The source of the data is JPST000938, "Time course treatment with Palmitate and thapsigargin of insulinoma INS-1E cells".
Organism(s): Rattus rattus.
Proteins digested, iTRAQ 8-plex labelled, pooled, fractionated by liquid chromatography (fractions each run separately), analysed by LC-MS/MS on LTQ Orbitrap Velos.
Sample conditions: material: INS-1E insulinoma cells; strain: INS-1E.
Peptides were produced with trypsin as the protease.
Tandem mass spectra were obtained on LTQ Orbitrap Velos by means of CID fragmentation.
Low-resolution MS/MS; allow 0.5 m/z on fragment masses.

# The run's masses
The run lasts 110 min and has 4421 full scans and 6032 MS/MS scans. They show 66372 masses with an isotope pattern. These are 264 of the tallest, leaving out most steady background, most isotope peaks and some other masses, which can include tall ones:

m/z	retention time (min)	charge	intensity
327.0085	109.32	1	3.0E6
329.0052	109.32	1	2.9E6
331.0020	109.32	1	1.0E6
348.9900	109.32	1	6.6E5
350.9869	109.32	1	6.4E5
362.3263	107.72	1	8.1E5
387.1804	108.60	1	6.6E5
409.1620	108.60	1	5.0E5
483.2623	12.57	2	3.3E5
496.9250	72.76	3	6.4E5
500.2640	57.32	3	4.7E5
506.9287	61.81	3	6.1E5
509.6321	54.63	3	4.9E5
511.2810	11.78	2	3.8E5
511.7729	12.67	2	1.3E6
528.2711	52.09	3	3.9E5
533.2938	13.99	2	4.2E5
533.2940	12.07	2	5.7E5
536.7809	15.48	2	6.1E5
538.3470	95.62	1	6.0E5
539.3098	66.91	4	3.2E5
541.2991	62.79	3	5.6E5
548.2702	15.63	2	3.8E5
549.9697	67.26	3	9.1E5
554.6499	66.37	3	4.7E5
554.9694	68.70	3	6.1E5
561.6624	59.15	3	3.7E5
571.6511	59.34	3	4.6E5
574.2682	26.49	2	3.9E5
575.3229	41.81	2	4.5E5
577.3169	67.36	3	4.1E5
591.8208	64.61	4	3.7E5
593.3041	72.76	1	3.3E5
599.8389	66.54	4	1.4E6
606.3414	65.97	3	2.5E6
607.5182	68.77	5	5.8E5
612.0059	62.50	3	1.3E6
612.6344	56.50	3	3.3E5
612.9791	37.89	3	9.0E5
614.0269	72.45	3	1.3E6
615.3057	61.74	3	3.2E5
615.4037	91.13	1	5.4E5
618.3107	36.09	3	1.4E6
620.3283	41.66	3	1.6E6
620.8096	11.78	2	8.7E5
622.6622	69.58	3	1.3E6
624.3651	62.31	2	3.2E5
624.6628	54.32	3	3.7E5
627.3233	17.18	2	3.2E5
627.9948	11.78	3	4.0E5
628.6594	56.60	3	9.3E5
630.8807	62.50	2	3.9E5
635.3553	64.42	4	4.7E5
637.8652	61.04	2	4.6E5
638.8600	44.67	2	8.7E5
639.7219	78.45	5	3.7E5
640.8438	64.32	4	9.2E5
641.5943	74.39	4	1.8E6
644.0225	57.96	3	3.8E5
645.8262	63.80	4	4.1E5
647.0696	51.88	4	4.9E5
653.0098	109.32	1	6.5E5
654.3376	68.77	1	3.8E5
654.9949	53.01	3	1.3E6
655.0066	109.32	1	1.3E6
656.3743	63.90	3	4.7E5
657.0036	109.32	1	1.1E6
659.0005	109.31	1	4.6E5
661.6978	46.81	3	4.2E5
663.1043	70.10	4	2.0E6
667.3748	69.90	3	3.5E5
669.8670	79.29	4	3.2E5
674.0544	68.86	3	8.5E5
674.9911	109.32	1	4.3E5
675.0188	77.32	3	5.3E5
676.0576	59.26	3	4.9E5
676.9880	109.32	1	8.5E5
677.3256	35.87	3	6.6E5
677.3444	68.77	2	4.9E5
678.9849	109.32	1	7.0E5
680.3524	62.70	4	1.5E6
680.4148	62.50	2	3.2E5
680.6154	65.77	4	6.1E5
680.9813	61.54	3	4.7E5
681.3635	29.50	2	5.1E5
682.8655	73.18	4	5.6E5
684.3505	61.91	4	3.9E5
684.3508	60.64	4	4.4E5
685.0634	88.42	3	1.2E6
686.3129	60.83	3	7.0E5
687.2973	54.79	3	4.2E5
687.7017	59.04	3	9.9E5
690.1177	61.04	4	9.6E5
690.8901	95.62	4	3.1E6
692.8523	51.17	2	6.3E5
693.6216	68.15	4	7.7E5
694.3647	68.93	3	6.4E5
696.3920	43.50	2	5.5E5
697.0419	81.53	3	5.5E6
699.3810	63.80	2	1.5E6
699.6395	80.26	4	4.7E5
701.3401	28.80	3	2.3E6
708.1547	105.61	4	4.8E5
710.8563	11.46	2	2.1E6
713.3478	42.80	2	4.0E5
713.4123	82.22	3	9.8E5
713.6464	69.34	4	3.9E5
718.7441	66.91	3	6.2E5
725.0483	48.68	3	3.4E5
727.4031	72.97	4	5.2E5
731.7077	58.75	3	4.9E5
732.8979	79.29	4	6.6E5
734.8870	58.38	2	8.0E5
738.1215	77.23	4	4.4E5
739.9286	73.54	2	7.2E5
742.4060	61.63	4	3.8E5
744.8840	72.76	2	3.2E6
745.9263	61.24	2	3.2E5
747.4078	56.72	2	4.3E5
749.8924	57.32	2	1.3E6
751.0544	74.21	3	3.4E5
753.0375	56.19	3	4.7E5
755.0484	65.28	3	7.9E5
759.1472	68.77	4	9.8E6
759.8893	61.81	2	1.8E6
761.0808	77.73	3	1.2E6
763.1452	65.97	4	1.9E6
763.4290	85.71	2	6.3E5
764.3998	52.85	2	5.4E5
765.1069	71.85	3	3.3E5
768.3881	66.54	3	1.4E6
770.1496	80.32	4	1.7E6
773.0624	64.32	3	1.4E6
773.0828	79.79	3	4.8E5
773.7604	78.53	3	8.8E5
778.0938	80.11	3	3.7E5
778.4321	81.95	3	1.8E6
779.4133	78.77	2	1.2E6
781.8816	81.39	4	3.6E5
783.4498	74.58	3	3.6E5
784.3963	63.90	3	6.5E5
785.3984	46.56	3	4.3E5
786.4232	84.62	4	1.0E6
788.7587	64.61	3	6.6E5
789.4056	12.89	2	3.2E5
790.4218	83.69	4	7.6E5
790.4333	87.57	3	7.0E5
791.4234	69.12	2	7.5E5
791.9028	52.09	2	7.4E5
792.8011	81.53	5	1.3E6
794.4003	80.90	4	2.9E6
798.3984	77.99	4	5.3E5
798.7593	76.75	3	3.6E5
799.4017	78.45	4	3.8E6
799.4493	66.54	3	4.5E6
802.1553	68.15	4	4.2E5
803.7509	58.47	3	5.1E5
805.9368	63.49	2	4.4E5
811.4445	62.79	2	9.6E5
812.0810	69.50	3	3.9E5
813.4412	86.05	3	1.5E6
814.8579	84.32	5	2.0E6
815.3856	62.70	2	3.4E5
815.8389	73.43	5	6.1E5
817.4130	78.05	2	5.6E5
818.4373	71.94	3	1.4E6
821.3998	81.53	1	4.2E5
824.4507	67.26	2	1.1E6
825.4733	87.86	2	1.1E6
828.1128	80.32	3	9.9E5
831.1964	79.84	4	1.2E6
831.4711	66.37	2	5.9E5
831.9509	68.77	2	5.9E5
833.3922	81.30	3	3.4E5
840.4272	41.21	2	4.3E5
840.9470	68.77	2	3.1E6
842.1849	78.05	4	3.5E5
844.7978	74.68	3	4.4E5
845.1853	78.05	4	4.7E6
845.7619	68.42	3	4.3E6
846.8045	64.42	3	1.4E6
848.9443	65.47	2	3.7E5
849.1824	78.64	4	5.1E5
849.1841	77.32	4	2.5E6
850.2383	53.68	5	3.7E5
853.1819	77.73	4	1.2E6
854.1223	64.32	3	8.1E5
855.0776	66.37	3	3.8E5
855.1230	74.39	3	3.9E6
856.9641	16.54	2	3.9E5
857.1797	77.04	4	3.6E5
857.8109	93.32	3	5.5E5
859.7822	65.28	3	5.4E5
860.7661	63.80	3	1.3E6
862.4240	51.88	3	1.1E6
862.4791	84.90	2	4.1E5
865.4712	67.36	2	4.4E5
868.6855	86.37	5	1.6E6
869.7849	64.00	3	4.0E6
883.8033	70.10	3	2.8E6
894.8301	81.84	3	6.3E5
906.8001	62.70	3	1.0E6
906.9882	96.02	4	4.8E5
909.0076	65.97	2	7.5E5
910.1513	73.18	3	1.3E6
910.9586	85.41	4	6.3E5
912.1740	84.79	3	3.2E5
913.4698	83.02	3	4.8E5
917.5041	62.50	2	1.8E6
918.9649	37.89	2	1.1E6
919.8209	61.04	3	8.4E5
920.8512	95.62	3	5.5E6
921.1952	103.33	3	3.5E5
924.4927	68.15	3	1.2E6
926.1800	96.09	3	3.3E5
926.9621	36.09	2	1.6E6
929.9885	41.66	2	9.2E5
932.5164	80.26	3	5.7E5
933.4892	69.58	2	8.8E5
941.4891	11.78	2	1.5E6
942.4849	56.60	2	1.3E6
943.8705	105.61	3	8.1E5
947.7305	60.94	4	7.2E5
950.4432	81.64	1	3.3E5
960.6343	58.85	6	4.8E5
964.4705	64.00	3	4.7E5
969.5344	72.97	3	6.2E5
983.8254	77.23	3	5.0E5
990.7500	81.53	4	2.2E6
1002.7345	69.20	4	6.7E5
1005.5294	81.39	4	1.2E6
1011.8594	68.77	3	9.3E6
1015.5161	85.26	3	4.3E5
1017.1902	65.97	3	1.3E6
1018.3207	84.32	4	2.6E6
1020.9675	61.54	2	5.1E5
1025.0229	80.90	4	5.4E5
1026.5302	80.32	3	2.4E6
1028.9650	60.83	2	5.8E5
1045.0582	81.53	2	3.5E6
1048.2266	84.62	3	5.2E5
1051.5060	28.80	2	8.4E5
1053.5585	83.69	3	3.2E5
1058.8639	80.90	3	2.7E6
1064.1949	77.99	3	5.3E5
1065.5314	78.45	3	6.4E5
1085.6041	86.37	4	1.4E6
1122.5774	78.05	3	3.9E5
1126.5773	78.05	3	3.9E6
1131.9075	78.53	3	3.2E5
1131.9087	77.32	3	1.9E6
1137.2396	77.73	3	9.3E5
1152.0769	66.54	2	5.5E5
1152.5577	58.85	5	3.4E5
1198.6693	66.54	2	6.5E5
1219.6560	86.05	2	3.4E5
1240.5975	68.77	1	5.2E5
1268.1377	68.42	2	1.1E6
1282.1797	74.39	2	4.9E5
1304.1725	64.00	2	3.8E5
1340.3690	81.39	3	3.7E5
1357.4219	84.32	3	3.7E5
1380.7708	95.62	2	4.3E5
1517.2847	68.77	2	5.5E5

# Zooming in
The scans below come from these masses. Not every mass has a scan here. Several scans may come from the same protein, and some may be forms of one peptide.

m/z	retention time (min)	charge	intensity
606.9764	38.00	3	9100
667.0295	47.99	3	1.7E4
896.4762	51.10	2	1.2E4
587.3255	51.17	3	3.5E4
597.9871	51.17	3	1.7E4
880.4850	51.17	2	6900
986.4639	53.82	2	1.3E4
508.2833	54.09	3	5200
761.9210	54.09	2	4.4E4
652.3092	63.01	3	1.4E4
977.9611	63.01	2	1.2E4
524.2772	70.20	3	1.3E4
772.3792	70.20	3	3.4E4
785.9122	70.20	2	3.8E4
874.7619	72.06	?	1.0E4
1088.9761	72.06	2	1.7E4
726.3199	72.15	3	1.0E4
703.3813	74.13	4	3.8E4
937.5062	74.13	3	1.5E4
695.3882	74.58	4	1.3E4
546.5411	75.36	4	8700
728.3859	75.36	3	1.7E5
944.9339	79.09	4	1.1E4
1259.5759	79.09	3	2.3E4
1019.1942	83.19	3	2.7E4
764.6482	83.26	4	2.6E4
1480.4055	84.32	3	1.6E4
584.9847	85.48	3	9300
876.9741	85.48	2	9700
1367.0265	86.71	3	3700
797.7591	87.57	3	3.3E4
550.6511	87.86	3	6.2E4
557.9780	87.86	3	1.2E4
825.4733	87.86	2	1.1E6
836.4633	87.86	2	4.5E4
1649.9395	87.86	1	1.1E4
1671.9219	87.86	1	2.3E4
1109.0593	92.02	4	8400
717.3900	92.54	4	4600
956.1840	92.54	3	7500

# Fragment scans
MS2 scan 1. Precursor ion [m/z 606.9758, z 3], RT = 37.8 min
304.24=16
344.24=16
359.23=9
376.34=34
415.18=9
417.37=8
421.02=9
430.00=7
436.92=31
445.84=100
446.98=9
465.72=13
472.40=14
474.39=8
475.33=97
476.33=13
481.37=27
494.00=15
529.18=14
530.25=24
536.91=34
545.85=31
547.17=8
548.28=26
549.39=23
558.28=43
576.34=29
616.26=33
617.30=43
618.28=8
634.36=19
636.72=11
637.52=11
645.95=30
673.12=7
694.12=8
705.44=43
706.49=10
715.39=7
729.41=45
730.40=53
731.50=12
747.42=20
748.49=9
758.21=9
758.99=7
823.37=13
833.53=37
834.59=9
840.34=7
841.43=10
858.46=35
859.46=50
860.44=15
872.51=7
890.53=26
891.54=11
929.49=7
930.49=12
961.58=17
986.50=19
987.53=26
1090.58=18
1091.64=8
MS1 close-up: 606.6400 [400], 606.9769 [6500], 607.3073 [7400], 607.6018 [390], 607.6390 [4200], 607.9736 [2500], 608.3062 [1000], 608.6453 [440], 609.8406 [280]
Call: [iTRAQ8plex]-AVTEQGAELS[Dehydrated]NEER
Confidence: 40%
Could also be: [iTRAQ8plex]-AVTEQGAE[Dehydrated]LSNEER, 35%; [iTRAQ8plex]-AVTEQGAELSNE[Dehydrated]ER, 10%
The site of the modification is ambiguous.
Peak identities, taking the likeliest candidate: y2 = 304.24, b1 = 376.34, b5(2+) = 417.37, y7(2+) = 430.00, b7-H2O(2+) = 472.40, b2 = 475.33, b2 M+1 = 476.33, b7(2+) = 481.37, y9(2+) = 494.00, y4-NH3 = 530.25, b8-H2O(2+) = 536.91, b8(2+) = 545.85, y4 = 547.17, b3 = 576.34, y5 = 616.26, y12(2+) = 673.12, b11(2+) = 694.12, b4 = 705.44, b4 M+1 = 706.49, y6 = 729.41, b5 = 833.53, b5 M+1 = 834.59, y7-H2O = 840.34, y7-NH3 = 841.43, y7 = 858.46, b6-H2O = 872.51, b6 = 890.53, b6 M+1 = 891.54, y8 = 929.49, b7 = 961.58, y9 = 986.50, b8 = 1090.58, b8 M+1 = 1091.64

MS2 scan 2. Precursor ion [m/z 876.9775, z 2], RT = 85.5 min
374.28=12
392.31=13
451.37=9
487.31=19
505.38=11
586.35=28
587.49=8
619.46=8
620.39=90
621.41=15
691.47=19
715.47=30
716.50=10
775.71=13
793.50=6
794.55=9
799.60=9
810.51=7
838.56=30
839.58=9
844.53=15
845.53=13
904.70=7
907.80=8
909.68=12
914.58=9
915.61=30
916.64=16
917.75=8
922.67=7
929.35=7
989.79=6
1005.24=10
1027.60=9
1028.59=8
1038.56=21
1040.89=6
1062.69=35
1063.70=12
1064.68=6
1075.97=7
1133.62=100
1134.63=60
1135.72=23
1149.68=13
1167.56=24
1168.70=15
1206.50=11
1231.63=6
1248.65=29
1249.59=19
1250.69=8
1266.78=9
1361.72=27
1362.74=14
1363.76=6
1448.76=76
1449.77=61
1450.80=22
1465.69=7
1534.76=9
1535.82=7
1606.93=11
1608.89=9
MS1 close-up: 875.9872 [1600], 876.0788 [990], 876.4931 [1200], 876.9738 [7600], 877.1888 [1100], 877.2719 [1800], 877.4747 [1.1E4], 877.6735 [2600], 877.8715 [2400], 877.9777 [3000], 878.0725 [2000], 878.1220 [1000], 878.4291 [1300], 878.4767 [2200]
Call: [iTRAQ8plex]-SLDAFAEEVGAALR
Confidence: 99%
Peak identities: b1 = 392.31, y5 or b2-H2O = 487.31, b2 = 505.38, y6 = 586.35, y6 M+1 = 587.49, b3 = 620.39, b3 M+1 = 621.41, b4 = 691.47, y7 = 715.47, y7 M+1 = 716.50, a5 = 810.51, b5 = 838.56, b5 M+1 = 839.58, y8 = 844.53, y9 = 915.61, y9 M+1 = 916.64, b7 = 1038.56, y10 = 1062.69, y10 M+1 = 1063.70, y11 = 1133.62, y11 M+1 = 1134.63, b8-H2O = 1149.68, b8 = 1167.56, b8 M+1 = 1168.70, y12-NH3 = 1231.63, y12 = 1248.65, y12 M+1 = 1249.59, b9 = 1266.78, y13 = 1361.72, y13 M+1 = 1362.74, b12 = 1465.69

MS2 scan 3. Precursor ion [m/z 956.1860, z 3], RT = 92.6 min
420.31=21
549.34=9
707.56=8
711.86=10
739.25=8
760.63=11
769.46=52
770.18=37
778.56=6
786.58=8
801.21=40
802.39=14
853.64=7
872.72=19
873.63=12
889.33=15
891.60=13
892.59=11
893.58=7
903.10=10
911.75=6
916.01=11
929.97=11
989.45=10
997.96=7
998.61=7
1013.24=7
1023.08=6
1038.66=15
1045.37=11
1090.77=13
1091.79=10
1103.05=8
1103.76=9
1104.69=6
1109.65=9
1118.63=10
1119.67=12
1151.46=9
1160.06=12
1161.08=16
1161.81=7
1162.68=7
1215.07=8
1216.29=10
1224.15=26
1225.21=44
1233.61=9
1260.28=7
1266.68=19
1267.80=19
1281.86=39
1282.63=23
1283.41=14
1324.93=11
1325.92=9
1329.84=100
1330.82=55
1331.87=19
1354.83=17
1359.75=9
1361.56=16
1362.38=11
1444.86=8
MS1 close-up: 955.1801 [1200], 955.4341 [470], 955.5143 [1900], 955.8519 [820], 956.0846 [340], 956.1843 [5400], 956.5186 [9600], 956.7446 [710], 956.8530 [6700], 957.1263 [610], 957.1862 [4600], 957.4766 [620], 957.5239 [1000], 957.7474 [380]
Call: [iTRAQ8plex]-DETGAIFIDRDPAAFAPILNFLR
Confidence: 99%
Peak identities: b1 = 420.31, b2 or y4 = 549.34, b4 = 707.56, b11-H2O(2+) = 760.63, b11(2+) = 769.46, b5 = 778.56, y14(2+) = 801.21, b13(2+) = 853.64, y7 = 872.72, y7 M+1 = 873.63, b14(2+) = 889.33, b6 = 891.60, b16(2+) = 997.96, b7 = 1038.66, y18(2+) = 1045.37, y9 = 1090.77, y9 M+1 = 1091.79, b18(2+) = 1103.05, y21(2+) or b19(2+) = 1160.06, y10 = 1161.81, y22(2+) = 1224.15, b9 = 1266.68, b9 M+1 = 1267.80, y12 = 1329.84, y12 M+1 = 1330.82, y13 = 1444.86

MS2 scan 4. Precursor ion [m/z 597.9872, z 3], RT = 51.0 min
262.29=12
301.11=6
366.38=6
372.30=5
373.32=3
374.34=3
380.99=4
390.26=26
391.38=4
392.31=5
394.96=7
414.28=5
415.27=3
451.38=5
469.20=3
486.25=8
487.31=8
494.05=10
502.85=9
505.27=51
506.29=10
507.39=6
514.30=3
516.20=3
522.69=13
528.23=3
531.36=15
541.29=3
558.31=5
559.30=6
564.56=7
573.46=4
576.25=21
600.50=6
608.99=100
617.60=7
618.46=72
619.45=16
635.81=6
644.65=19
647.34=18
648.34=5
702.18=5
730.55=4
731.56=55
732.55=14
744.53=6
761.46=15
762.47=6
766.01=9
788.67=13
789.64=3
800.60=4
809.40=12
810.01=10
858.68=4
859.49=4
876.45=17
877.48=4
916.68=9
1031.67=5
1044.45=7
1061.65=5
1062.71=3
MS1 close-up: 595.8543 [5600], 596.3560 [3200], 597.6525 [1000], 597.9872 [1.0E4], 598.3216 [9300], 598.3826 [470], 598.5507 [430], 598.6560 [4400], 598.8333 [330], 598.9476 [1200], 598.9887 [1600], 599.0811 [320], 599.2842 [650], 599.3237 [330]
Call: [iTRAQ8plex]-SLILGQDNAADQSR
Confidence: 99%
Peak identities: y2 = 262.29, y3 = 390.26, y3 M+1 = 391.38, b1 = 392.31, y9(2+) = 502.85, y4 = 505.27, y4 M+1 = 506.29, y10(2+) = 531.36, y5-H2O = 558.31, y5-NH3 = 559.30, b8(2+) = 573.46, y5 = 576.25, b9(2+) = 608.99, b3 = 618.46, b3 M+1 = 619.45, b10(2+) or y12(2+) = 644.65, y6 = 647.34, y6 M+1 = 648.34, b4 = 731.56, b4 M+1 = 732.55, y7 = 761.46, y7 M+1 = 762.47, b12(2+) = 766.01, b5 = 788.67, b5 M+1 = 789.64, b13(2+) = 809.40, y8 = 876.45, y8 M+1 = 877.48, b6 = 916.68, b7 = 1031.67, y10-NH3 = 1044.45, y10 = 1061.65, y10 M+1 = 1062.71

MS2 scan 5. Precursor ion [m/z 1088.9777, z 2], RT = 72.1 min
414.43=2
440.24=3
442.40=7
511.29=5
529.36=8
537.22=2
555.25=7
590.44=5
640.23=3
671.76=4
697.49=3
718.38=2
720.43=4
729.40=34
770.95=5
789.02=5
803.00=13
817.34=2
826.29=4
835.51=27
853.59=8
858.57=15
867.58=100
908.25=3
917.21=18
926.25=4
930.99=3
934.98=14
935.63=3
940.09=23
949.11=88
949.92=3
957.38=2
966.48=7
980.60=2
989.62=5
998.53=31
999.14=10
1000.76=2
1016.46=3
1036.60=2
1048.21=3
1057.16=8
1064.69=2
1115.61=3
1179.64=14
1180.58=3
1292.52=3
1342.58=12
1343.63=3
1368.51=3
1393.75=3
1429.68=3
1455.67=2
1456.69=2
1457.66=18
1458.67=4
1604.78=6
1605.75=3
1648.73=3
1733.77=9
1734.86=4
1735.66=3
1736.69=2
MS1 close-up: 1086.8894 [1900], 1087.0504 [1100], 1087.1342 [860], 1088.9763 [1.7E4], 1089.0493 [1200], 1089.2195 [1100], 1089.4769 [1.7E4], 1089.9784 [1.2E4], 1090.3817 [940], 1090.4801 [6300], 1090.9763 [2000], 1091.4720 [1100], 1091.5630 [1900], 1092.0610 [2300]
Call: [iTRAQ8plex]-HSPSGM[Oxidation]FDYDFEYVY
Confidence: 99%
Peak identities: a1 = 414.43, b1 = 442.40, b2-H2O = 511.29, b2 = 529.36, y4-H2O = 555.25, y5 = 720.43, b10(2+) = 729.40, b11(2+) = 803.00, y6-H2O = 817.34, y6 = 835.51, b12-H2O(2+) = 858.57, b12(2+) = 867.58, b13-H2O(2+) = 940.09, b13(2+) = 949.11, y7-H2O = 980.60, y7 = 998.53, a7 = 1036.60, b7 = 1064.69, b8 = 1179.64, b8 M+1 = 1180.58, b9 = 1342.58, b9 M+1 = 1343.63, a10 = 1429.68, b10 = 1457.66, b10 M+1 = 1458.67, b11 = 1604.78, b11 M+1 = 1605.75, y13 = 1648.73, b12 = 1733.77, b12 M+1 = 1734.86

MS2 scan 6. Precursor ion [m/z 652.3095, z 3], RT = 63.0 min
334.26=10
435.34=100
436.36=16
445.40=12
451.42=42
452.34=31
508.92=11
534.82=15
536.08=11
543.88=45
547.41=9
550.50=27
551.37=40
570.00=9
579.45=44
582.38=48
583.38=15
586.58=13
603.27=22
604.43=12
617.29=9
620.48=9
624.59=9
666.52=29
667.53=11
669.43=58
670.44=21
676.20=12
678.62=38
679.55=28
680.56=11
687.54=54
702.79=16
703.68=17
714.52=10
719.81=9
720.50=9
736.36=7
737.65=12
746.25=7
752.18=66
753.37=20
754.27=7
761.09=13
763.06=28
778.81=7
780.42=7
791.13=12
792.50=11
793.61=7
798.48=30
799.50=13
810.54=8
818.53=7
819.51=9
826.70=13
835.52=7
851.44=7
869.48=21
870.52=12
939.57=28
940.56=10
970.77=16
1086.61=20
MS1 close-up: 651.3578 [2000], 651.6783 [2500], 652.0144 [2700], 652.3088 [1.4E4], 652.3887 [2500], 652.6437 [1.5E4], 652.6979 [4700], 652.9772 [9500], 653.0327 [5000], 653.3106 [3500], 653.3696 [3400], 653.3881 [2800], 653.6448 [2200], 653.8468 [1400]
Call: [iTRAQ8plex]-FVDSGEM[Oxidation]AESFPYR
Confidence: 99%
Peak identities: y3 = 435.34, y3 M+1 = 436.36, y8(2+) = 508.92, b7-H2O(2+) = 534.82, b7(2+) = 543.88, b2 = 551.37, b8(2+) = 579.45, y4 = 582.38, y4 M+1 = 583.38, b3 = 666.52, b3 M+1 = 667.53, y5 = 669.43, y5 M+1 = 670.44, b10-H2O(2+) = 678.62, b10(2+) = 687.54, y12(2+) = 702.79, b11-H2O(2+) or y13(2+) = 752.18, b11(2+) = 761.09, y6-H2O = 780.42, b5-H2O = 792.50, b5-H2O M+1 = 793.61, y6 = 798.48, y6 M+1 = 799.50, b5 = 810.54, y7-H2O = 851.44, y7 = 869.48, y7 M+1 = 870.52, b6 = 939.57, b6 M+1 = 940.56, b7 = 1086.61

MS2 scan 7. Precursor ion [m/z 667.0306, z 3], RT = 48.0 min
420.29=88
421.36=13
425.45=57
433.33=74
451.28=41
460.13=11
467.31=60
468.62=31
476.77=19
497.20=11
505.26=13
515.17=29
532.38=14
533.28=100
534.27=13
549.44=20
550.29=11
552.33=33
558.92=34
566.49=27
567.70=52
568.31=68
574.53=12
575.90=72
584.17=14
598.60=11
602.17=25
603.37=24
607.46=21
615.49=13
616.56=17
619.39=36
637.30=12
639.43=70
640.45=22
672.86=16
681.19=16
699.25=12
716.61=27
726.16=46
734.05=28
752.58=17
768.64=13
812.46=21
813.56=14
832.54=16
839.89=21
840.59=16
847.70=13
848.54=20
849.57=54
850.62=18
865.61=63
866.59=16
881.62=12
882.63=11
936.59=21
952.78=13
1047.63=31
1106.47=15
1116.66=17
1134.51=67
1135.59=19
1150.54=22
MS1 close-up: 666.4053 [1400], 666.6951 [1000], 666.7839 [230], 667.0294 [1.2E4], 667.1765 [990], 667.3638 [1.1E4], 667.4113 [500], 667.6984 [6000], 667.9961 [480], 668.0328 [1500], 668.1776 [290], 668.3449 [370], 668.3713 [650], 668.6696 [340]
Call: not identified

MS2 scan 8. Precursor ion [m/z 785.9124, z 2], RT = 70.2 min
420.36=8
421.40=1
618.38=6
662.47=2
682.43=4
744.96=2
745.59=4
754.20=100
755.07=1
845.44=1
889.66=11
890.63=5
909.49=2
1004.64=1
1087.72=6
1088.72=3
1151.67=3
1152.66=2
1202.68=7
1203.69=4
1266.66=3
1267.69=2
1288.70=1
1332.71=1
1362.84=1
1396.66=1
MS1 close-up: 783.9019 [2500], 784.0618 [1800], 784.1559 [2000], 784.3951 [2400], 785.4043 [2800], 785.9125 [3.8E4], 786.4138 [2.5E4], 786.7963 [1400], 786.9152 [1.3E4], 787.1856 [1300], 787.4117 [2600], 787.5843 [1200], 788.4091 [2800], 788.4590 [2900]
Call: [iTRAQ8plex]-DM[Oxidation]DNLFQLVR
Confidence: 90%
Peak identities: b1 = 420.36, b1 M+1 = 421.40, b3 = 682.43, y7 = 889.66, y7 M+1 = 890.63, b5 = 909.49, y9 = 1151.67, y9 M+1 = 1152.66

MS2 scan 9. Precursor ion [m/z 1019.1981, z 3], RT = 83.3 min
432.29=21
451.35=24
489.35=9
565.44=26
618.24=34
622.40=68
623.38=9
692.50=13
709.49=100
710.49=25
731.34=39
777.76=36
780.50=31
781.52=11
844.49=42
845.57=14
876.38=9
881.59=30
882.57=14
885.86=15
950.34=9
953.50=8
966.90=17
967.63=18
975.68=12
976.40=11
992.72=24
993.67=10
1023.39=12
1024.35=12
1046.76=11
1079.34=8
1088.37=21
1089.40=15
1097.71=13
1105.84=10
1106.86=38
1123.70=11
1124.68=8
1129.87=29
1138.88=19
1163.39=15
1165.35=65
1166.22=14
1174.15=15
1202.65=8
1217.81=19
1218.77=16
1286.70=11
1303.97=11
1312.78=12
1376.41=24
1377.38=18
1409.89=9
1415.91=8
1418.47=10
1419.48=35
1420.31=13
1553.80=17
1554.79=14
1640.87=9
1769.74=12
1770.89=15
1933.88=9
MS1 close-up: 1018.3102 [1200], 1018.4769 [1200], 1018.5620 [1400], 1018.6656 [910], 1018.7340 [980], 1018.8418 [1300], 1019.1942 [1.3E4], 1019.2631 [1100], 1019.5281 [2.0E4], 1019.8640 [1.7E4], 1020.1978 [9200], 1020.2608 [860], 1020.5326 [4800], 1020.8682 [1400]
Call: [Acetyl]-M[Oxidation]ELGELLYNK[iTRAQ8plex]SEYIETASGNK[iTRAQ8plex]
Confidence: 99%
Peak identities: b3 = 432.29, y1 = 451.35, b4 = 489.35, y2 = 565.44, b5 = 618.24, y3 = 622.40, y3 M+1 = 623.38, y4-NH3 = 692.50, y4 = 709.49, y4 M+1 = 710.49, b6 = 731.34, b10(2+) = 777.76, y5 = 780.50, y5 M+1 = 781.52, b7 = 844.49, b7 M+1 = 845.57, y6 = 881.59, y6 M+1 = 882.57, b12(2+) = 885.86, b13(2+) = 966.90, b15(2+) = 1088.37, y14-H2O(2+) = 1097.71, y14(2+) = 1106.86, y8 = 1123.70, y8 M+1 = 1124.68, b16(2+) = 1138.88, y15(2+) = 1163.39, b17-H2O(2+) = 1165.35, b17(2+) = 1174.15, b18(2+) = 1217.81, y9 = 1286.70, y18(2+) = 1312.78, y10 = 1415.91, b10 = 1553.80, b10 M+1 = 1554.79, b11 = 1640.87

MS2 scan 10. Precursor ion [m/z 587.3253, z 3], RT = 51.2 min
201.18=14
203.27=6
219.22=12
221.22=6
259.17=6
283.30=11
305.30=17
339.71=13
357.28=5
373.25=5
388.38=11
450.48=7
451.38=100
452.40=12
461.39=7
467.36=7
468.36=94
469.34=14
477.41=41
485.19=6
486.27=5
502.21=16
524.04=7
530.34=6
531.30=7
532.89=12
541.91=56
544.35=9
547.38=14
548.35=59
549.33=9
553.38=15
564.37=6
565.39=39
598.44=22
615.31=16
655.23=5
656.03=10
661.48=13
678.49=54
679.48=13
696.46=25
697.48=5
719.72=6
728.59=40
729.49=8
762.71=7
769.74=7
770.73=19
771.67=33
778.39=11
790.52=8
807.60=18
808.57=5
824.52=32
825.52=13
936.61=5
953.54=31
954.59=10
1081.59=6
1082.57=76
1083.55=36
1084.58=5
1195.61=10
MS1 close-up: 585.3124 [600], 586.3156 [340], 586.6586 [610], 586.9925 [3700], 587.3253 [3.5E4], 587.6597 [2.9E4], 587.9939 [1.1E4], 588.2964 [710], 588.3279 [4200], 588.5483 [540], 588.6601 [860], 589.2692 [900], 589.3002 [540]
Call: [iTRAQ8plex]-YIDQEELNK[iTRAQ8plex]
Confidence: 99%
Peak identities: y2(2+) = 283.30, y3(2+) or b3-H2O(2+) = 339.71, y1 = 451.38, y1 M+1 = 452.40, b1 = 468.36, b1 M+1 = 469.34, b5(2+) = 477.41, y6-H2O(2+) = 524.04, y6(2+) or b6-H2O(2+) = 532.89, b6(2+) = 541.91, y2-H2O = 547.38, y2-NH3 = 548.35, y2-NH3 M+1 = 549.33, a2 = 553.38, y2 = 565.39, b7(2+) = 598.44, y3-NH3 = 661.48, y3 = 678.49, y3 M+1 = 679.48, b3 = 696.46, b3 M+1 = 697.48, y4-NH3 = 790.52, y4 = 807.60, y4 M+1 = 808.57, b4 = 824.52, b4 M+1 = 825.52, y5 = 936.61, b5 = 953.54, b5 M+1 = 954.59, b6 = 1082.57, b6 M+1 = 1083.55, b7 = 1195.61

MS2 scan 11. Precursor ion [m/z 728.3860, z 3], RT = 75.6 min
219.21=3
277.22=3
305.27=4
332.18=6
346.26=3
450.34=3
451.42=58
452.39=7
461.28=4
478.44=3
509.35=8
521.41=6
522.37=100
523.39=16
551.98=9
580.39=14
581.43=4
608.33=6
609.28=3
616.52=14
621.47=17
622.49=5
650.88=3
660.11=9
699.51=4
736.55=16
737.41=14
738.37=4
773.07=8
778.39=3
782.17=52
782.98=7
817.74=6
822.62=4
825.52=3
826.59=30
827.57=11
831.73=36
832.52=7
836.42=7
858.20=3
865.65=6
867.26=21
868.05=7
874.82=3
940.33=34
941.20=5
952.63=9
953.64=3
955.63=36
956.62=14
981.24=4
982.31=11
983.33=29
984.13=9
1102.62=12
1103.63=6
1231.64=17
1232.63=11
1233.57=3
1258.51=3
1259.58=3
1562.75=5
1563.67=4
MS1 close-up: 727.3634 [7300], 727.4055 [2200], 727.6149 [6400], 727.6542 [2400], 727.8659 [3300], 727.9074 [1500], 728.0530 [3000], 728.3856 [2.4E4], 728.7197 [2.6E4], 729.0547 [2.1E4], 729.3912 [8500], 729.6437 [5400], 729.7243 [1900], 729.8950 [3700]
Call: [iTRAQ8plex]-GFAFVEFESEDVAK[iTRAQ8plex]
Confidence: 99%
Peak identities: y1 = 451.42, y1 M+1 = 452.39, b2 = 509.35, y2 = 522.37, y2 M+1 = 523.39, b7(2+) = 551.98, b3 = 580.39, b3 M+1 = 581.43, b8(2+) = 616.52, y3 = 621.47, y3 M+1 = 622.49, b9-H2O(2+) = 650.88, b9(2+) = 660.11, a4 = 699.51, y4 = 736.55, b11-H2O(2+) = 773.07, b11(2+) = 782.17, b12-H2O(2+) = 822.62, b5 = 826.59, b5 M+1 = 827.57, b12(2+) = 831.73, y5 = 865.65, b13(2+) = 867.26, y6 = 952.63, y6 M+1 = 953.64, b6 = 955.63, b6 M+1 = 956.62, b7 = 1102.62, b7 M+1 = 1103.63, b8 = 1231.64, b8 M+1 = 1232.63, b11 = 1562.75, b11 M+1 = 1563.67

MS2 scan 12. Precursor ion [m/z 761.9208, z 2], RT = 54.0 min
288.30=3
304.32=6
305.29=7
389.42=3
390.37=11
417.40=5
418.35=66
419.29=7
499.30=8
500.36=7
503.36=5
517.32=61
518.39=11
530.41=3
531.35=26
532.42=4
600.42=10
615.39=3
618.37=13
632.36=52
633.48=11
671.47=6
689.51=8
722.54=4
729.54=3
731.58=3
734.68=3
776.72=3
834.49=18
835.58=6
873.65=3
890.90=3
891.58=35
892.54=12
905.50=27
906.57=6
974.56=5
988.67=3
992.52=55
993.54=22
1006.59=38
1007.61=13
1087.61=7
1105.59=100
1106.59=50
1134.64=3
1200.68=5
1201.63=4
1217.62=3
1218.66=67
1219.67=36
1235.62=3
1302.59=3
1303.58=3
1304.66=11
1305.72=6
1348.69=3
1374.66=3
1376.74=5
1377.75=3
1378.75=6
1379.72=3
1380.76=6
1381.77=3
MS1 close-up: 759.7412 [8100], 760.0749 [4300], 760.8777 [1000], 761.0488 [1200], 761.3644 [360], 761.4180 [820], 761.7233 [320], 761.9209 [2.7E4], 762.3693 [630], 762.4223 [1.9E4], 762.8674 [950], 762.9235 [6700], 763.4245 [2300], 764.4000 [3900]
Call: [iTRAQ8plex]-ILSASDDQTIR
Confidence: 99%
Peak identities: y2 = 288.30, y3 = 389.42, a1 = 390.37, b1 = 418.35, b1 M+1 = 419.29, y4-H2O = 499.30, a2 = 503.36, y4 = 517.32, y4 M+1 = 518.39, b2 = 531.35, b2 M+1 = 532.42, b3-H2O = 600.42, y5-NH3 = 615.39, b3 = 618.37, y5 = 632.36, y5 M+1 = 633.48, b4-H2O = 671.47, b4 = 689.51, y7 = 834.49, y7 M+1 = 835.58, b6-H2O = 873.65, b6 = 891.58, b6 M+1 = 892.54, y8 = 905.50, y8 M+1 = 906.57, y9-H2O = 974.56, b7-H2O = 988.67, y9 = 992.52, y9 M+1 = 993.54, b7 = 1006.59, b7 M+1 = 1007.61, y10-H2O = 1087.61, y10 = 1105.59, y10 M+1 = 1106.59, b8 = 1134.64, b9-H2O = 1217.62, b9-NH3 = 1218.66, b9-NH3 M+1 = 1219.67, b9 = 1235.62, b10 = 1348.69

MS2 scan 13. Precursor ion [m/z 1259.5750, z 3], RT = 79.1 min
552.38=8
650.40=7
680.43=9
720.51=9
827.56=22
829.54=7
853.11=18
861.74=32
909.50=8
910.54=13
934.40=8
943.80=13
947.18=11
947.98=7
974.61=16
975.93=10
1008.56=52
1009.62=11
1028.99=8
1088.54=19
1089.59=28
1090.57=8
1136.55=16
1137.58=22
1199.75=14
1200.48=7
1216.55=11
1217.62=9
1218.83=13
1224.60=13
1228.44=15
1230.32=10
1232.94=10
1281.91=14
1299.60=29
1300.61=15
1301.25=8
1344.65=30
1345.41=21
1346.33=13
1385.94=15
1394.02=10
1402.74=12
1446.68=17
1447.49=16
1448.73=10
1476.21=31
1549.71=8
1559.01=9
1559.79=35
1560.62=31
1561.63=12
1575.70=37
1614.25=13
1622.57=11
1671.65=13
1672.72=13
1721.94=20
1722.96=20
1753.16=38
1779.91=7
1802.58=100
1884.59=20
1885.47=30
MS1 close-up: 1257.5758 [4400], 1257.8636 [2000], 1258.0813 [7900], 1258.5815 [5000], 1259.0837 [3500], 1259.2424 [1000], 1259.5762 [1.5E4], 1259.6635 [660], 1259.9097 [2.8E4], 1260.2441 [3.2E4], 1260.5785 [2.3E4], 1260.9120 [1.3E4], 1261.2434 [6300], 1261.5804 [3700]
Call: [iTRAQ8plex]-TEESSAVQYFQFYGYLSQQQNM[Oxidation]M[Oxidation]QDYVR
Confidence: 99%
Peak identities: y4 = 552.38, b9(2+) = 650.40, y5 = 680.43, y6 = 827.56, b12(2+) = 861.74, b6 = 909.50, y15(2+) = 947.18, y7 = 974.61, b7 = 1008.56, b7 M+1 = 1009.62, y8 = 1088.54, b8 = 1136.55, y9 = 1216.55, y9 M+1 = 1217.62, b9 = 1299.60, b9 M+1 = 1300.61, y10 = 1344.65, b10 = 1446.68, b10 M+1 = 1447.49, y12 = 1559.79, y12 M+1 = 1560.62, b12 = 1721.94, b12 M+1 = 1722.96

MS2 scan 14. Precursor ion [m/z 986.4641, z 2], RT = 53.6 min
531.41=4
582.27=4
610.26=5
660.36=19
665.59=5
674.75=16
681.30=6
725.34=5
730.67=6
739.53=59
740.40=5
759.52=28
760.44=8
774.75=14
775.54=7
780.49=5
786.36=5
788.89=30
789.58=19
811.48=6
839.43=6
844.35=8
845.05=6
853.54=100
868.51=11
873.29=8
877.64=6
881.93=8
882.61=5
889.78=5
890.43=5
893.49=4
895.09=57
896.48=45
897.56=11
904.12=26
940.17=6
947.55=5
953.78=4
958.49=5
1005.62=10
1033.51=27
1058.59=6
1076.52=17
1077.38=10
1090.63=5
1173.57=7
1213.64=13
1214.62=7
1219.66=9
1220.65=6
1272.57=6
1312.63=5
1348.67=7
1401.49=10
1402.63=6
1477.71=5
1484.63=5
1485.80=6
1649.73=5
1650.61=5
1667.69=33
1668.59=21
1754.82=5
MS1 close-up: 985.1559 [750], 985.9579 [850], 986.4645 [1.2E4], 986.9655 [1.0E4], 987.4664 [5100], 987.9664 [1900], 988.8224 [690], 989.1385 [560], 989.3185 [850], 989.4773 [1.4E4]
Call: [iTRAQ8plex]-PEEVHHGEEEVETF
Confidence: 99%
Peak identities: b2 = 531.41, b3 = 660.36, b10(2+) = 739.53, b4 = 759.52, b4 M+1 = 760.44, b11(2+) = 788.89, b12(2+) = 853.54, a5 = 868.51, b13-H2O(2+) = 895.09, b5 = 896.48, b5 M+1 = 897.56, b13(2+) = 904.12, a6 = 1005.62, b6 = 1033.51, y9-H2O = 1058.59, y9 = 1076.52, y9 M+1 = 1077.38, b7 = 1090.63, y10 = 1213.64, y10 M+1 = 1214.62, b8 = 1219.66, b8 M+1 = 1220.65, y11 = 1312.63, b9 = 1348.67, b10 = 1477.71

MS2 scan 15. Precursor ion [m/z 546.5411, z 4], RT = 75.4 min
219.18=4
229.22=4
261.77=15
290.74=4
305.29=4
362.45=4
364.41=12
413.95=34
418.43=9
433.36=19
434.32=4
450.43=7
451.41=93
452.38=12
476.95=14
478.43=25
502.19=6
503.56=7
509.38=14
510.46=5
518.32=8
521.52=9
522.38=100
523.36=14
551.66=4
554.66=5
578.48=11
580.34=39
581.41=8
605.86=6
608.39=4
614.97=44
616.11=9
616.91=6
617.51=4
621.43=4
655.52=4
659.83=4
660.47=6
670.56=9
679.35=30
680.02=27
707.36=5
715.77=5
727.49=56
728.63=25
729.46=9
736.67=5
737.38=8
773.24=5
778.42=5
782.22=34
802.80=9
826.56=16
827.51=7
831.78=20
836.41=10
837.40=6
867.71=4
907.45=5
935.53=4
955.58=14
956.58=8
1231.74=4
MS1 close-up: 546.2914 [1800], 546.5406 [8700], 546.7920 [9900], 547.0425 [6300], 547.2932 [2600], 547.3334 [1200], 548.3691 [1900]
Same neutral mass as scan 11, in a different charge state and at about the same time. The peaks in common include scan 11's b6, b8, b9(2+), b11(2+), b12(2+), y1, y2 and y3.
Call: [iTRAQ8plex]-GFAFVEFESEDVAK[iTRAQ8plex]
Confidence: 99%
Peak identities: y2(2+) = 261.77, b4(2+) = 364.41, b5(2+) = 413.95, y1-H2O or y5(2+) = 433.36, y1 = 451.41, y1 M+1 = 452.38, y6(2+) = 476.95, b6(2+) = 478.43, b2 = 509.38, b2 M+1 = 510.46, y2 = 522.38, y2 M+1 = 523.36, b3 = 580.34, b3 M+1 = 581.41, y8-H2O(2+) = 605.86, y8(2+) = 614.97, y3 = 621.43, b9(2+) = 659.83, y9-H2O(2+) = 670.56, y9(2+) = 679.35, b4 = 727.49, b4 M+1 = 728.63, b11(2+) = 782.22, y11(2+) = 802.80, b5 = 826.56, b5 M+1 = 827.51, b12(2+) = 831.78, y6-NH3 = 935.53, b6 = 955.58, b6 M+1 = 956.58, b8 = 1231.74

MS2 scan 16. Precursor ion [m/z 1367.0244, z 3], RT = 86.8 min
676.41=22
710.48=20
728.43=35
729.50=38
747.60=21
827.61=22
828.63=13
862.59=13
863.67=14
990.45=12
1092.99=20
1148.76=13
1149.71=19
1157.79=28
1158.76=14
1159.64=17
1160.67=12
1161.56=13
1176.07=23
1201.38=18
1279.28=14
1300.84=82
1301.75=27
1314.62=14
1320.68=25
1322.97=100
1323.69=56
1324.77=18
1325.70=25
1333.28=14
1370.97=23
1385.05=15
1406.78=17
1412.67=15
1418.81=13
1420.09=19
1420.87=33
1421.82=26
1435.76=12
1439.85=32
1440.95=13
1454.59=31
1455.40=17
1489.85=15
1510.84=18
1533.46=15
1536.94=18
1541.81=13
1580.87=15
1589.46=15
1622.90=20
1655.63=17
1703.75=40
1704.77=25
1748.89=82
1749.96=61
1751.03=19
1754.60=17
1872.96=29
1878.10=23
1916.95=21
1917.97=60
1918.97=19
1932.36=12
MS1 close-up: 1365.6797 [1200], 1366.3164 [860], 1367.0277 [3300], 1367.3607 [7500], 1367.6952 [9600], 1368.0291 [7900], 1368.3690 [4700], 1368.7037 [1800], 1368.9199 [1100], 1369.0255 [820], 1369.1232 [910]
Call: unknown

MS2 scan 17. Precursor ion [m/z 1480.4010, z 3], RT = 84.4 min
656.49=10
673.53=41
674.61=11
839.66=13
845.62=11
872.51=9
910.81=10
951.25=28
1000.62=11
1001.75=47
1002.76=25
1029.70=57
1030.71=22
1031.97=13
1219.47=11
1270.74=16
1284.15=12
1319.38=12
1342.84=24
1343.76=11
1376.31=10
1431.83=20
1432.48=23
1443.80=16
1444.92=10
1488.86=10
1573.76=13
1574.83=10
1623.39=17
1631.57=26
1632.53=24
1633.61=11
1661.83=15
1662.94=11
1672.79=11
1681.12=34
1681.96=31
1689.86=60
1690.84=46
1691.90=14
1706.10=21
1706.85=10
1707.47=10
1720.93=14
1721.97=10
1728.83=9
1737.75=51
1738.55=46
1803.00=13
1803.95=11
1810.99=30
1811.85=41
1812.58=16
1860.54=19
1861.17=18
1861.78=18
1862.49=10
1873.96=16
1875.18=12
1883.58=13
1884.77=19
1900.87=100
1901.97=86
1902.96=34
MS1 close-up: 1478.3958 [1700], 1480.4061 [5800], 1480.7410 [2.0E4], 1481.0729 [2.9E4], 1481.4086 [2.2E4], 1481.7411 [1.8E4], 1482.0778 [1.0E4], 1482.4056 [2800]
Call: [iTRAQ8plex]-RVLPC[Carbamidomethyl]VPSEEW[Dioxidation]PNPPTLQEAGLSHTEVLFVQDLTDE
Confidence: 35%
Peak identities: b3-NH3 = 656.49, b3 = 673.53, b3 M+1 = 674.61, b11(2+) = 845.62, b13(2+) = 951.25, y18(2+) or a6 = 1001.75, b6 = 1029.70, b6 M+1 = 1030.71, b18(2+) = 1219.47, b20(2+) = 1319.38, b9 = 1342.84, b9 M+1 = 1343.76, a10 = 1443.80, b26(2+) = 1631.57, b27(2+) = 1681.12, b11 = 1689.86, b11 M+1 = 1690.84, y30(2+) = 1706.10, b28(2+) = 1737.75, y16 = 1803.00, y16 M+1 = 1803.95, b29(2+) = 1810.99, b30(2+) = 1860.54, y17 = 1873.96, b13 = 1900.87, b13 M+1 = 1901.97

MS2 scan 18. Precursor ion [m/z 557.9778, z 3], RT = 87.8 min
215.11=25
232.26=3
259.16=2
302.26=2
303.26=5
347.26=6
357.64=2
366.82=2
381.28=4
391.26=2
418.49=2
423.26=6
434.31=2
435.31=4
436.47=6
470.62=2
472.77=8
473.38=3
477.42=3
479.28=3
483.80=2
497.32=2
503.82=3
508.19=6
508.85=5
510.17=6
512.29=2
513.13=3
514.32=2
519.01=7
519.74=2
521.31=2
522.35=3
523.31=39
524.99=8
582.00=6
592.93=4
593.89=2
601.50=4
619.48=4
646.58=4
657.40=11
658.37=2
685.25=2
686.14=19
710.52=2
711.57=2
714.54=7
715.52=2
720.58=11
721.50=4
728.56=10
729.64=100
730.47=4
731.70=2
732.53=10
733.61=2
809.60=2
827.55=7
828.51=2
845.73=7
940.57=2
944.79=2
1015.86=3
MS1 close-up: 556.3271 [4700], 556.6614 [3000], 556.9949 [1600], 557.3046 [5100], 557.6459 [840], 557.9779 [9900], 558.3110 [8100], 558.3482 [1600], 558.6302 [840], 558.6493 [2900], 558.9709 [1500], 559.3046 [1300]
Call: [iTRAQ8plex]-LGGSLIVAFEGSPV with a sodium ion in place of a proton (+21.982 Da); the site is not settled
Confidence: 90%
Peak identities: y2 = 215.11, y3 = 302.26, b7(2+) = 472.77, y5 = 510.17, b9(2+) = 582.00, b4-H2O = 601.50, b4 = 619.48, y6 = 657.40, y6 M+1 = 658.37, b11(2+) = 686.14, b5-H2O = 714.54, b5-H2O M+1 = 715.52, b12-H2O(2+) = 720.58, y7 = 728.56, b12(2+) = 729.64, b5 = 732.53, b5 M+1 = 733.61, b6 = 845.73, y9 = 940.57, b7 = 944.79, b8 = 1015.86

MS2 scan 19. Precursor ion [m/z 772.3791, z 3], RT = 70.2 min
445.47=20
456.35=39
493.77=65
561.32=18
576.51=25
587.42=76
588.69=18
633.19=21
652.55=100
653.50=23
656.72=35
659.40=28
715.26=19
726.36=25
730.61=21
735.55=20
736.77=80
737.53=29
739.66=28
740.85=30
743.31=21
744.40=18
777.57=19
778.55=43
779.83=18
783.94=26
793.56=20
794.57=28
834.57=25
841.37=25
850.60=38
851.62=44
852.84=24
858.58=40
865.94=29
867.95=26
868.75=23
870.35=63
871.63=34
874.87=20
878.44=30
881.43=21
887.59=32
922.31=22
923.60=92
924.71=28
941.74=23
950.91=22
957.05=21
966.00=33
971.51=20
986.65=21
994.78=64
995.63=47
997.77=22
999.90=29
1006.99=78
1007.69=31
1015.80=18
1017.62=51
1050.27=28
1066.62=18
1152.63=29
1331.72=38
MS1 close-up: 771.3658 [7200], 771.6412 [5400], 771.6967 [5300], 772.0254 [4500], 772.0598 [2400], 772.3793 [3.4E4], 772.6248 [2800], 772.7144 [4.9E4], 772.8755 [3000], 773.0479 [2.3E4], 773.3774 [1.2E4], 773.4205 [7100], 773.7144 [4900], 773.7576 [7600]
Call: [iTRAQ8plex]-C[Carbamidomethyl]EEFFSQAADSPSVPALR
Confidence: 90%
Peak identities: y4 = 456.35, y7 = 739.66, b4 = 870.35, y9 = 941.74, b5 = 1017.62

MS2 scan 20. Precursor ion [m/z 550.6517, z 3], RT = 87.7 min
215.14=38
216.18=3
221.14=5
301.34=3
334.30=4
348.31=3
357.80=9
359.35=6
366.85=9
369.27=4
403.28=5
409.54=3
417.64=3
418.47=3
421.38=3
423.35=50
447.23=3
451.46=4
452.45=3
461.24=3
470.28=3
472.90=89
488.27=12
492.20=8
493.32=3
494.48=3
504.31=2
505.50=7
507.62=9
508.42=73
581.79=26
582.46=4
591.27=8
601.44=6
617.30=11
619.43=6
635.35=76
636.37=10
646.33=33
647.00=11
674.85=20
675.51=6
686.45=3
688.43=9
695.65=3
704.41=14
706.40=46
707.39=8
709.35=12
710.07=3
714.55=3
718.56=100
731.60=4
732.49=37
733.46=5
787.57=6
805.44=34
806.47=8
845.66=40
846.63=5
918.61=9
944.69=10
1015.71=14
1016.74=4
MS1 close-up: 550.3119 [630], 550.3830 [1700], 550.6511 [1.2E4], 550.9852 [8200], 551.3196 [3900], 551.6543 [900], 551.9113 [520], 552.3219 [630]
Against scan 18, the neutral mass is about 21.98 Da lighter. Recurring here: that scan's b4, b5, b6, b7, b7(2+), b8, b9(2+) and y2. Moved by the same mass, divided by the ion's charge: that scan's b11(2+) to 674.85, b12(2+) to 718.56, y5 to 488.27, y6 to 635.35, y7 to 706.40.
Call: [iTRAQ8plex]-LGGSLIVAFEGSPV
Confidence: 99%
Peak identities: y2 = 215.14, y4 = 359.35, b5(2+) = 366.85, b6(2+) = 423.35, y5-H2O = 470.28, b7(2+) = 472.90, y5 = 488.27, a3 = 504.31, b8(2+) = 508.42, b9(2+) = 581.79, b4-H2O = 601.44, y6-H2O = 617.30, b4 = 619.43, y6 = 635.35, y6 M+1 = 636.37, b10(2+) = 646.33, b11(2+) = 674.85, y7 = 706.40, y7 M+1 = 707.39, b12-H2O(2+) = 709.35, b5-H2O = 714.55, b12(2+) = 718.56, b5 = 732.49, b5 M+1 = 733.46, y8 = 805.44, y8 M+1 = 806.47, b6 = 845.66, b6 M+1 = 846.63, y9 = 918.61, b7 = 944.69, b8 = 1015.71, b8 M+1 = 1016.74

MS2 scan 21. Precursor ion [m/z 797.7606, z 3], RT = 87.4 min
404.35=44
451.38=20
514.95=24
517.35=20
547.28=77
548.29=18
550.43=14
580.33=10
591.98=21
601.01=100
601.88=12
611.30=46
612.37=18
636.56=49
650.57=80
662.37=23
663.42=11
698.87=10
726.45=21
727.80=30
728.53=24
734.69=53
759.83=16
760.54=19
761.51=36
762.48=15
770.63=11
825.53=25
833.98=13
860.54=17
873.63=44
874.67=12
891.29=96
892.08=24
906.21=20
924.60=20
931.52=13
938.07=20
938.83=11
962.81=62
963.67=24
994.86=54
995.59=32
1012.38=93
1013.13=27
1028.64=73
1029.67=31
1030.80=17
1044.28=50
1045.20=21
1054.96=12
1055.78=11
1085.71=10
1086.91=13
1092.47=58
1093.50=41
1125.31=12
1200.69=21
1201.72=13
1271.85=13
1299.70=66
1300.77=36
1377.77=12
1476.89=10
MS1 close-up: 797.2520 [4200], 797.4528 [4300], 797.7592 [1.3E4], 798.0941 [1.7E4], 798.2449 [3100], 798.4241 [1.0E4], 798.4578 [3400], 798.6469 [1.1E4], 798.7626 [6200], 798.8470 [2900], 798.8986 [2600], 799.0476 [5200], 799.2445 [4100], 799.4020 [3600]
Call: unknown

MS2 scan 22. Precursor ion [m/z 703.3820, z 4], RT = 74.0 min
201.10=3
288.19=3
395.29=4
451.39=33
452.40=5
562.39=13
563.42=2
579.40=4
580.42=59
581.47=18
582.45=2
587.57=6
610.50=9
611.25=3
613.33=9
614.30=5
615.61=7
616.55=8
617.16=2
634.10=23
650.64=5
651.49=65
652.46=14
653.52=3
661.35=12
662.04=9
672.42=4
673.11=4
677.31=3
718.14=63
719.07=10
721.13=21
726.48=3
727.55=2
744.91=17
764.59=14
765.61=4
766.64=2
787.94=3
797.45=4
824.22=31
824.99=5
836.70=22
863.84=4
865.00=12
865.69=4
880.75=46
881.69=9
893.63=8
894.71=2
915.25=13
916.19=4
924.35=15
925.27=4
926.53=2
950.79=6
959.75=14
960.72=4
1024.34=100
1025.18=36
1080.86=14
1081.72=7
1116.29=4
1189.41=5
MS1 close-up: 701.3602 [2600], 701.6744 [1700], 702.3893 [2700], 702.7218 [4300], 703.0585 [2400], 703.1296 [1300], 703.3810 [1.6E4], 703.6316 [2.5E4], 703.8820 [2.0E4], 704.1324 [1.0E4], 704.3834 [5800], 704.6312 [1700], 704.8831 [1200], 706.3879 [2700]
Call: [iTRAQ8plex]-RLDTEELC[Carbamidomethyl]LPDISAEIAEK[iTRAQ8plex]
Confidence: 99%
Peak identities: y1 = 451.39, y1 M+1 = 452.40, y2-H2O = 562.39, y2 = 580.42, y3 = 651.49, y3 M+1 = 652.46, b8(2+) or a3 = 661.35, b3-NH3 = 672.42, b9(2+) = 718.14, y4 = 764.59, y4 M+1 = 765.61, b11(2+) = 824.22, b12(2+) = 880.75, y5 = 893.63, y5 M+1 = 894.71, b13-H2O(2+) = 915.25, b13(2+) = 924.35, b14(2+) = 959.75, b15(2+) = 1024.34, b16(2+) = 1080.86, b17(2+) = 1116.29

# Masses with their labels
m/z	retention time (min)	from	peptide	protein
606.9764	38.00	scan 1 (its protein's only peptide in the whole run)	[iTRAQ8plex]-AVTEQGAELS[Dehydrated]NEER (site uncertain)	Ywhaq (rests on one peptide)
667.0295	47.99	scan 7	unlabelled	-
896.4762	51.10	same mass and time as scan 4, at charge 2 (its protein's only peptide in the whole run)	[iTRAQ8plex]-SLILGQDNAADQSR	Emc3 (rests on one peptide)
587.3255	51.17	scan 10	[iTRAQ8plex]-YIDQEELNK[iTRAQ8plex]	Hsp90ab1 (or a close relative)
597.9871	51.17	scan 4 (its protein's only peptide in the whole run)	[iTRAQ8plex]-SLILGQDNAADQSR	Emc3 (rests on one peptide)
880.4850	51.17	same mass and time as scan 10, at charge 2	[iTRAQ8plex]-YIDQEELNK[iTRAQ8plex]	Hsp90ab1 (or a close relative)
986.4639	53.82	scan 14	[iTRAQ8plex]-PEEVHHGEEEVETF	Hsp90ab1
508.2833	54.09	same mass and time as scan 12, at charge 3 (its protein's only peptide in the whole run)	[iTRAQ8plex]-ILSASDDQTIR	Copa (rests on one peptide)
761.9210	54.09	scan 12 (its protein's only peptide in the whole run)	[iTRAQ8plex]-ILSASDDQTIR	Copa (rests on one peptide)
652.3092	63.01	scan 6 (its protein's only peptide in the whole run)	[iTRAQ8plex]-FVDSGEM[Oxidation]AESFPYR	Ep300 (rests on one peptide)
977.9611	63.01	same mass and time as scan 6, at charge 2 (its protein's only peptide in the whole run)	[iTRAQ8plex]-FVDSGEM[Oxidation]AESFPYR	Ep300 (rests on one peptide)
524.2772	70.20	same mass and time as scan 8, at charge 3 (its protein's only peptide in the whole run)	[iTRAQ8plex]-DM[Oxidation]DNLFQLVR	Naxd (rests on one peptide)
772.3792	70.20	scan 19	[iTRAQ8plex]-C[Carbamidomethyl]EEFFSQAADSPSVPALR	Dst
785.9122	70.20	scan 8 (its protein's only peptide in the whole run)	[iTRAQ8plex]-DM[Oxidation]DNLFQLVR	Naxd (rests on one peptide)
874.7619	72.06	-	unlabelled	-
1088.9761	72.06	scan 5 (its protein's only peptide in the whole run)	[iTRAQ8plex]-HSPSGM[Oxidation]FDYDFEYVY	Meaf6 (rests on one peptide)
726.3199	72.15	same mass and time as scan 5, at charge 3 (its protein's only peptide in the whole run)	[iTRAQ8plex]-HSPSGM[Oxidation]FDYDFEYVY	Meaf6 (rests on one peptide)
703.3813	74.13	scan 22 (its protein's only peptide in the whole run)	[iTRAQ8plex]-RLDTEELC[Carbamidomethyl]LPDISAEIAEK[iTRAQ8plex]	Chka (rests on one peptide)
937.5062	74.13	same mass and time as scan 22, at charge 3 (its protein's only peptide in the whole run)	[iTRAQ8plex]-RLDTEELC[Carbamidomethyl]LPDISAEIAEK[iTRAQ8plex]	Chka (rests on one peptide)
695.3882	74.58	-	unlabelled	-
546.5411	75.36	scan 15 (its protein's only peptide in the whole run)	[iTRAQ8plex]-GFAFVEFESEDVAK[iTRAQ8plex]	Nifk (rests on one peptide)
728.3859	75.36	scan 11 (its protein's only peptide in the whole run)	[iTRAQ8plex]-GFAFVEFESEDVAK[iTRAQ8plex]	Nifk (rests on one peptide)
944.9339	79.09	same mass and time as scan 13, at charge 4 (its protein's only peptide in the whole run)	[iTRAQ8plex]-TEESSAVQYFQFYGYLSQQQNM[Oxidation]M[Oxidation]QDYVR	Carm1 (rests on one peptide)
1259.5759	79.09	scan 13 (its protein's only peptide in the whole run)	[iTRAQ8plex]-TEESSAVQYFQFYGYLSQQQNM[Oxidation]M[Oxidation]QDYVR	Carm1 (rests on one peptide)
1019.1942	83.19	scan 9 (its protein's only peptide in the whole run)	[Acetyl]-M[Oxidation]ELGELLYNK[iTRAQ8plex]SEYIETASGNK[iTRAQ8plex]	Dctn5 (rests on one peptide)
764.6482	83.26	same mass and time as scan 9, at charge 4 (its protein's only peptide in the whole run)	[Acetyl]-M[Oxidation]ELGELLYNK[iTRAQ8plex]SEYIETASGNK[iTRAQ8plex]	Dctn5 (rests on one peptide)
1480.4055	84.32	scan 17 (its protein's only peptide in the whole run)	[iTRAQ8plex]-RVLPC[Carbamidomethyl]VPSEEW[Dioxidation]PNPPTLQEAGLSHTEVLFVQDLTDE (only a guess)	Faf2, if the peptide is right (rests on one peptide)
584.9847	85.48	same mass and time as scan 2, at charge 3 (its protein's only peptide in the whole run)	[iTRAQ8plex]-SLDAFAEEVGAALR	Tsr3 (rests on one peptide)
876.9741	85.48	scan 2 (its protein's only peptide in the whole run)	[iTRAQ8plex]-SLDAFAEEVGAALR	Tsr3 (rests on one peptide)
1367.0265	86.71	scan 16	unlabelled	-
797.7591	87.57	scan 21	unlabelled	-
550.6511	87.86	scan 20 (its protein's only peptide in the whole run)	[iTRAQ8plex]-LGGSLIVAFEGSPV	Dstn (rests on one peptide)
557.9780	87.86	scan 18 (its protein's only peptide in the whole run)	[iTRAQ8plex]-LGGSLIVAFEGSPV with a sodium ion in place of a proton (+21.982 Da); the site is not settled	Dstn (rests on one peptide)
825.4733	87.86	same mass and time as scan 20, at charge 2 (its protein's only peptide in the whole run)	[iTRAQ8plex]-LGGSLIVAFEGSPV	Dstn (rests on one peptide)
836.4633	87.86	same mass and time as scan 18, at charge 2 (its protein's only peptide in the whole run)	[iTRAQ8plex]-LGGSLIVAFEGSPV + a sodium ion in place of a proton (+21.982 Da) (site open)	Dstn (rests on one peptide)
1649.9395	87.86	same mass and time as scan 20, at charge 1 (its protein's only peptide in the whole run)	[iTRAQ8plex]-LGGSLIVAFEGSPV	Dstn (rests on one peptide)
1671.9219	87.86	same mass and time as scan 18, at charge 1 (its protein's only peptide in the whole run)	[iTRAQ8plex]-LGGSLIVAFEGSPV, carrying a sodium ion in place of a proton (+21.982 Da) at an undetermined site	Dstn (rests on one peptide)
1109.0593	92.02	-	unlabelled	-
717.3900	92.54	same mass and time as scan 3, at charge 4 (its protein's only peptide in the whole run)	[iTRAQ8plex]-DETGAIFIDRDPAAFAPILNFLR	Kctd3 (rests on one peptide)
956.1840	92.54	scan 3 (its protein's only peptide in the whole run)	[iTRAQ8plex]-DETGAIFIDRDPAAFAPILNFLR	Kctd3 (rests on one peptide)

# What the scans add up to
- Scans 10 and 14: 2 peptides of Heat shock protein HSP 90-beta (Hsp90ab1, P34058, Rattus norvegicus). These scans cover residues 2-15 and 276-284 of its 724 residues. 1 of the peptides could also come from a close relative.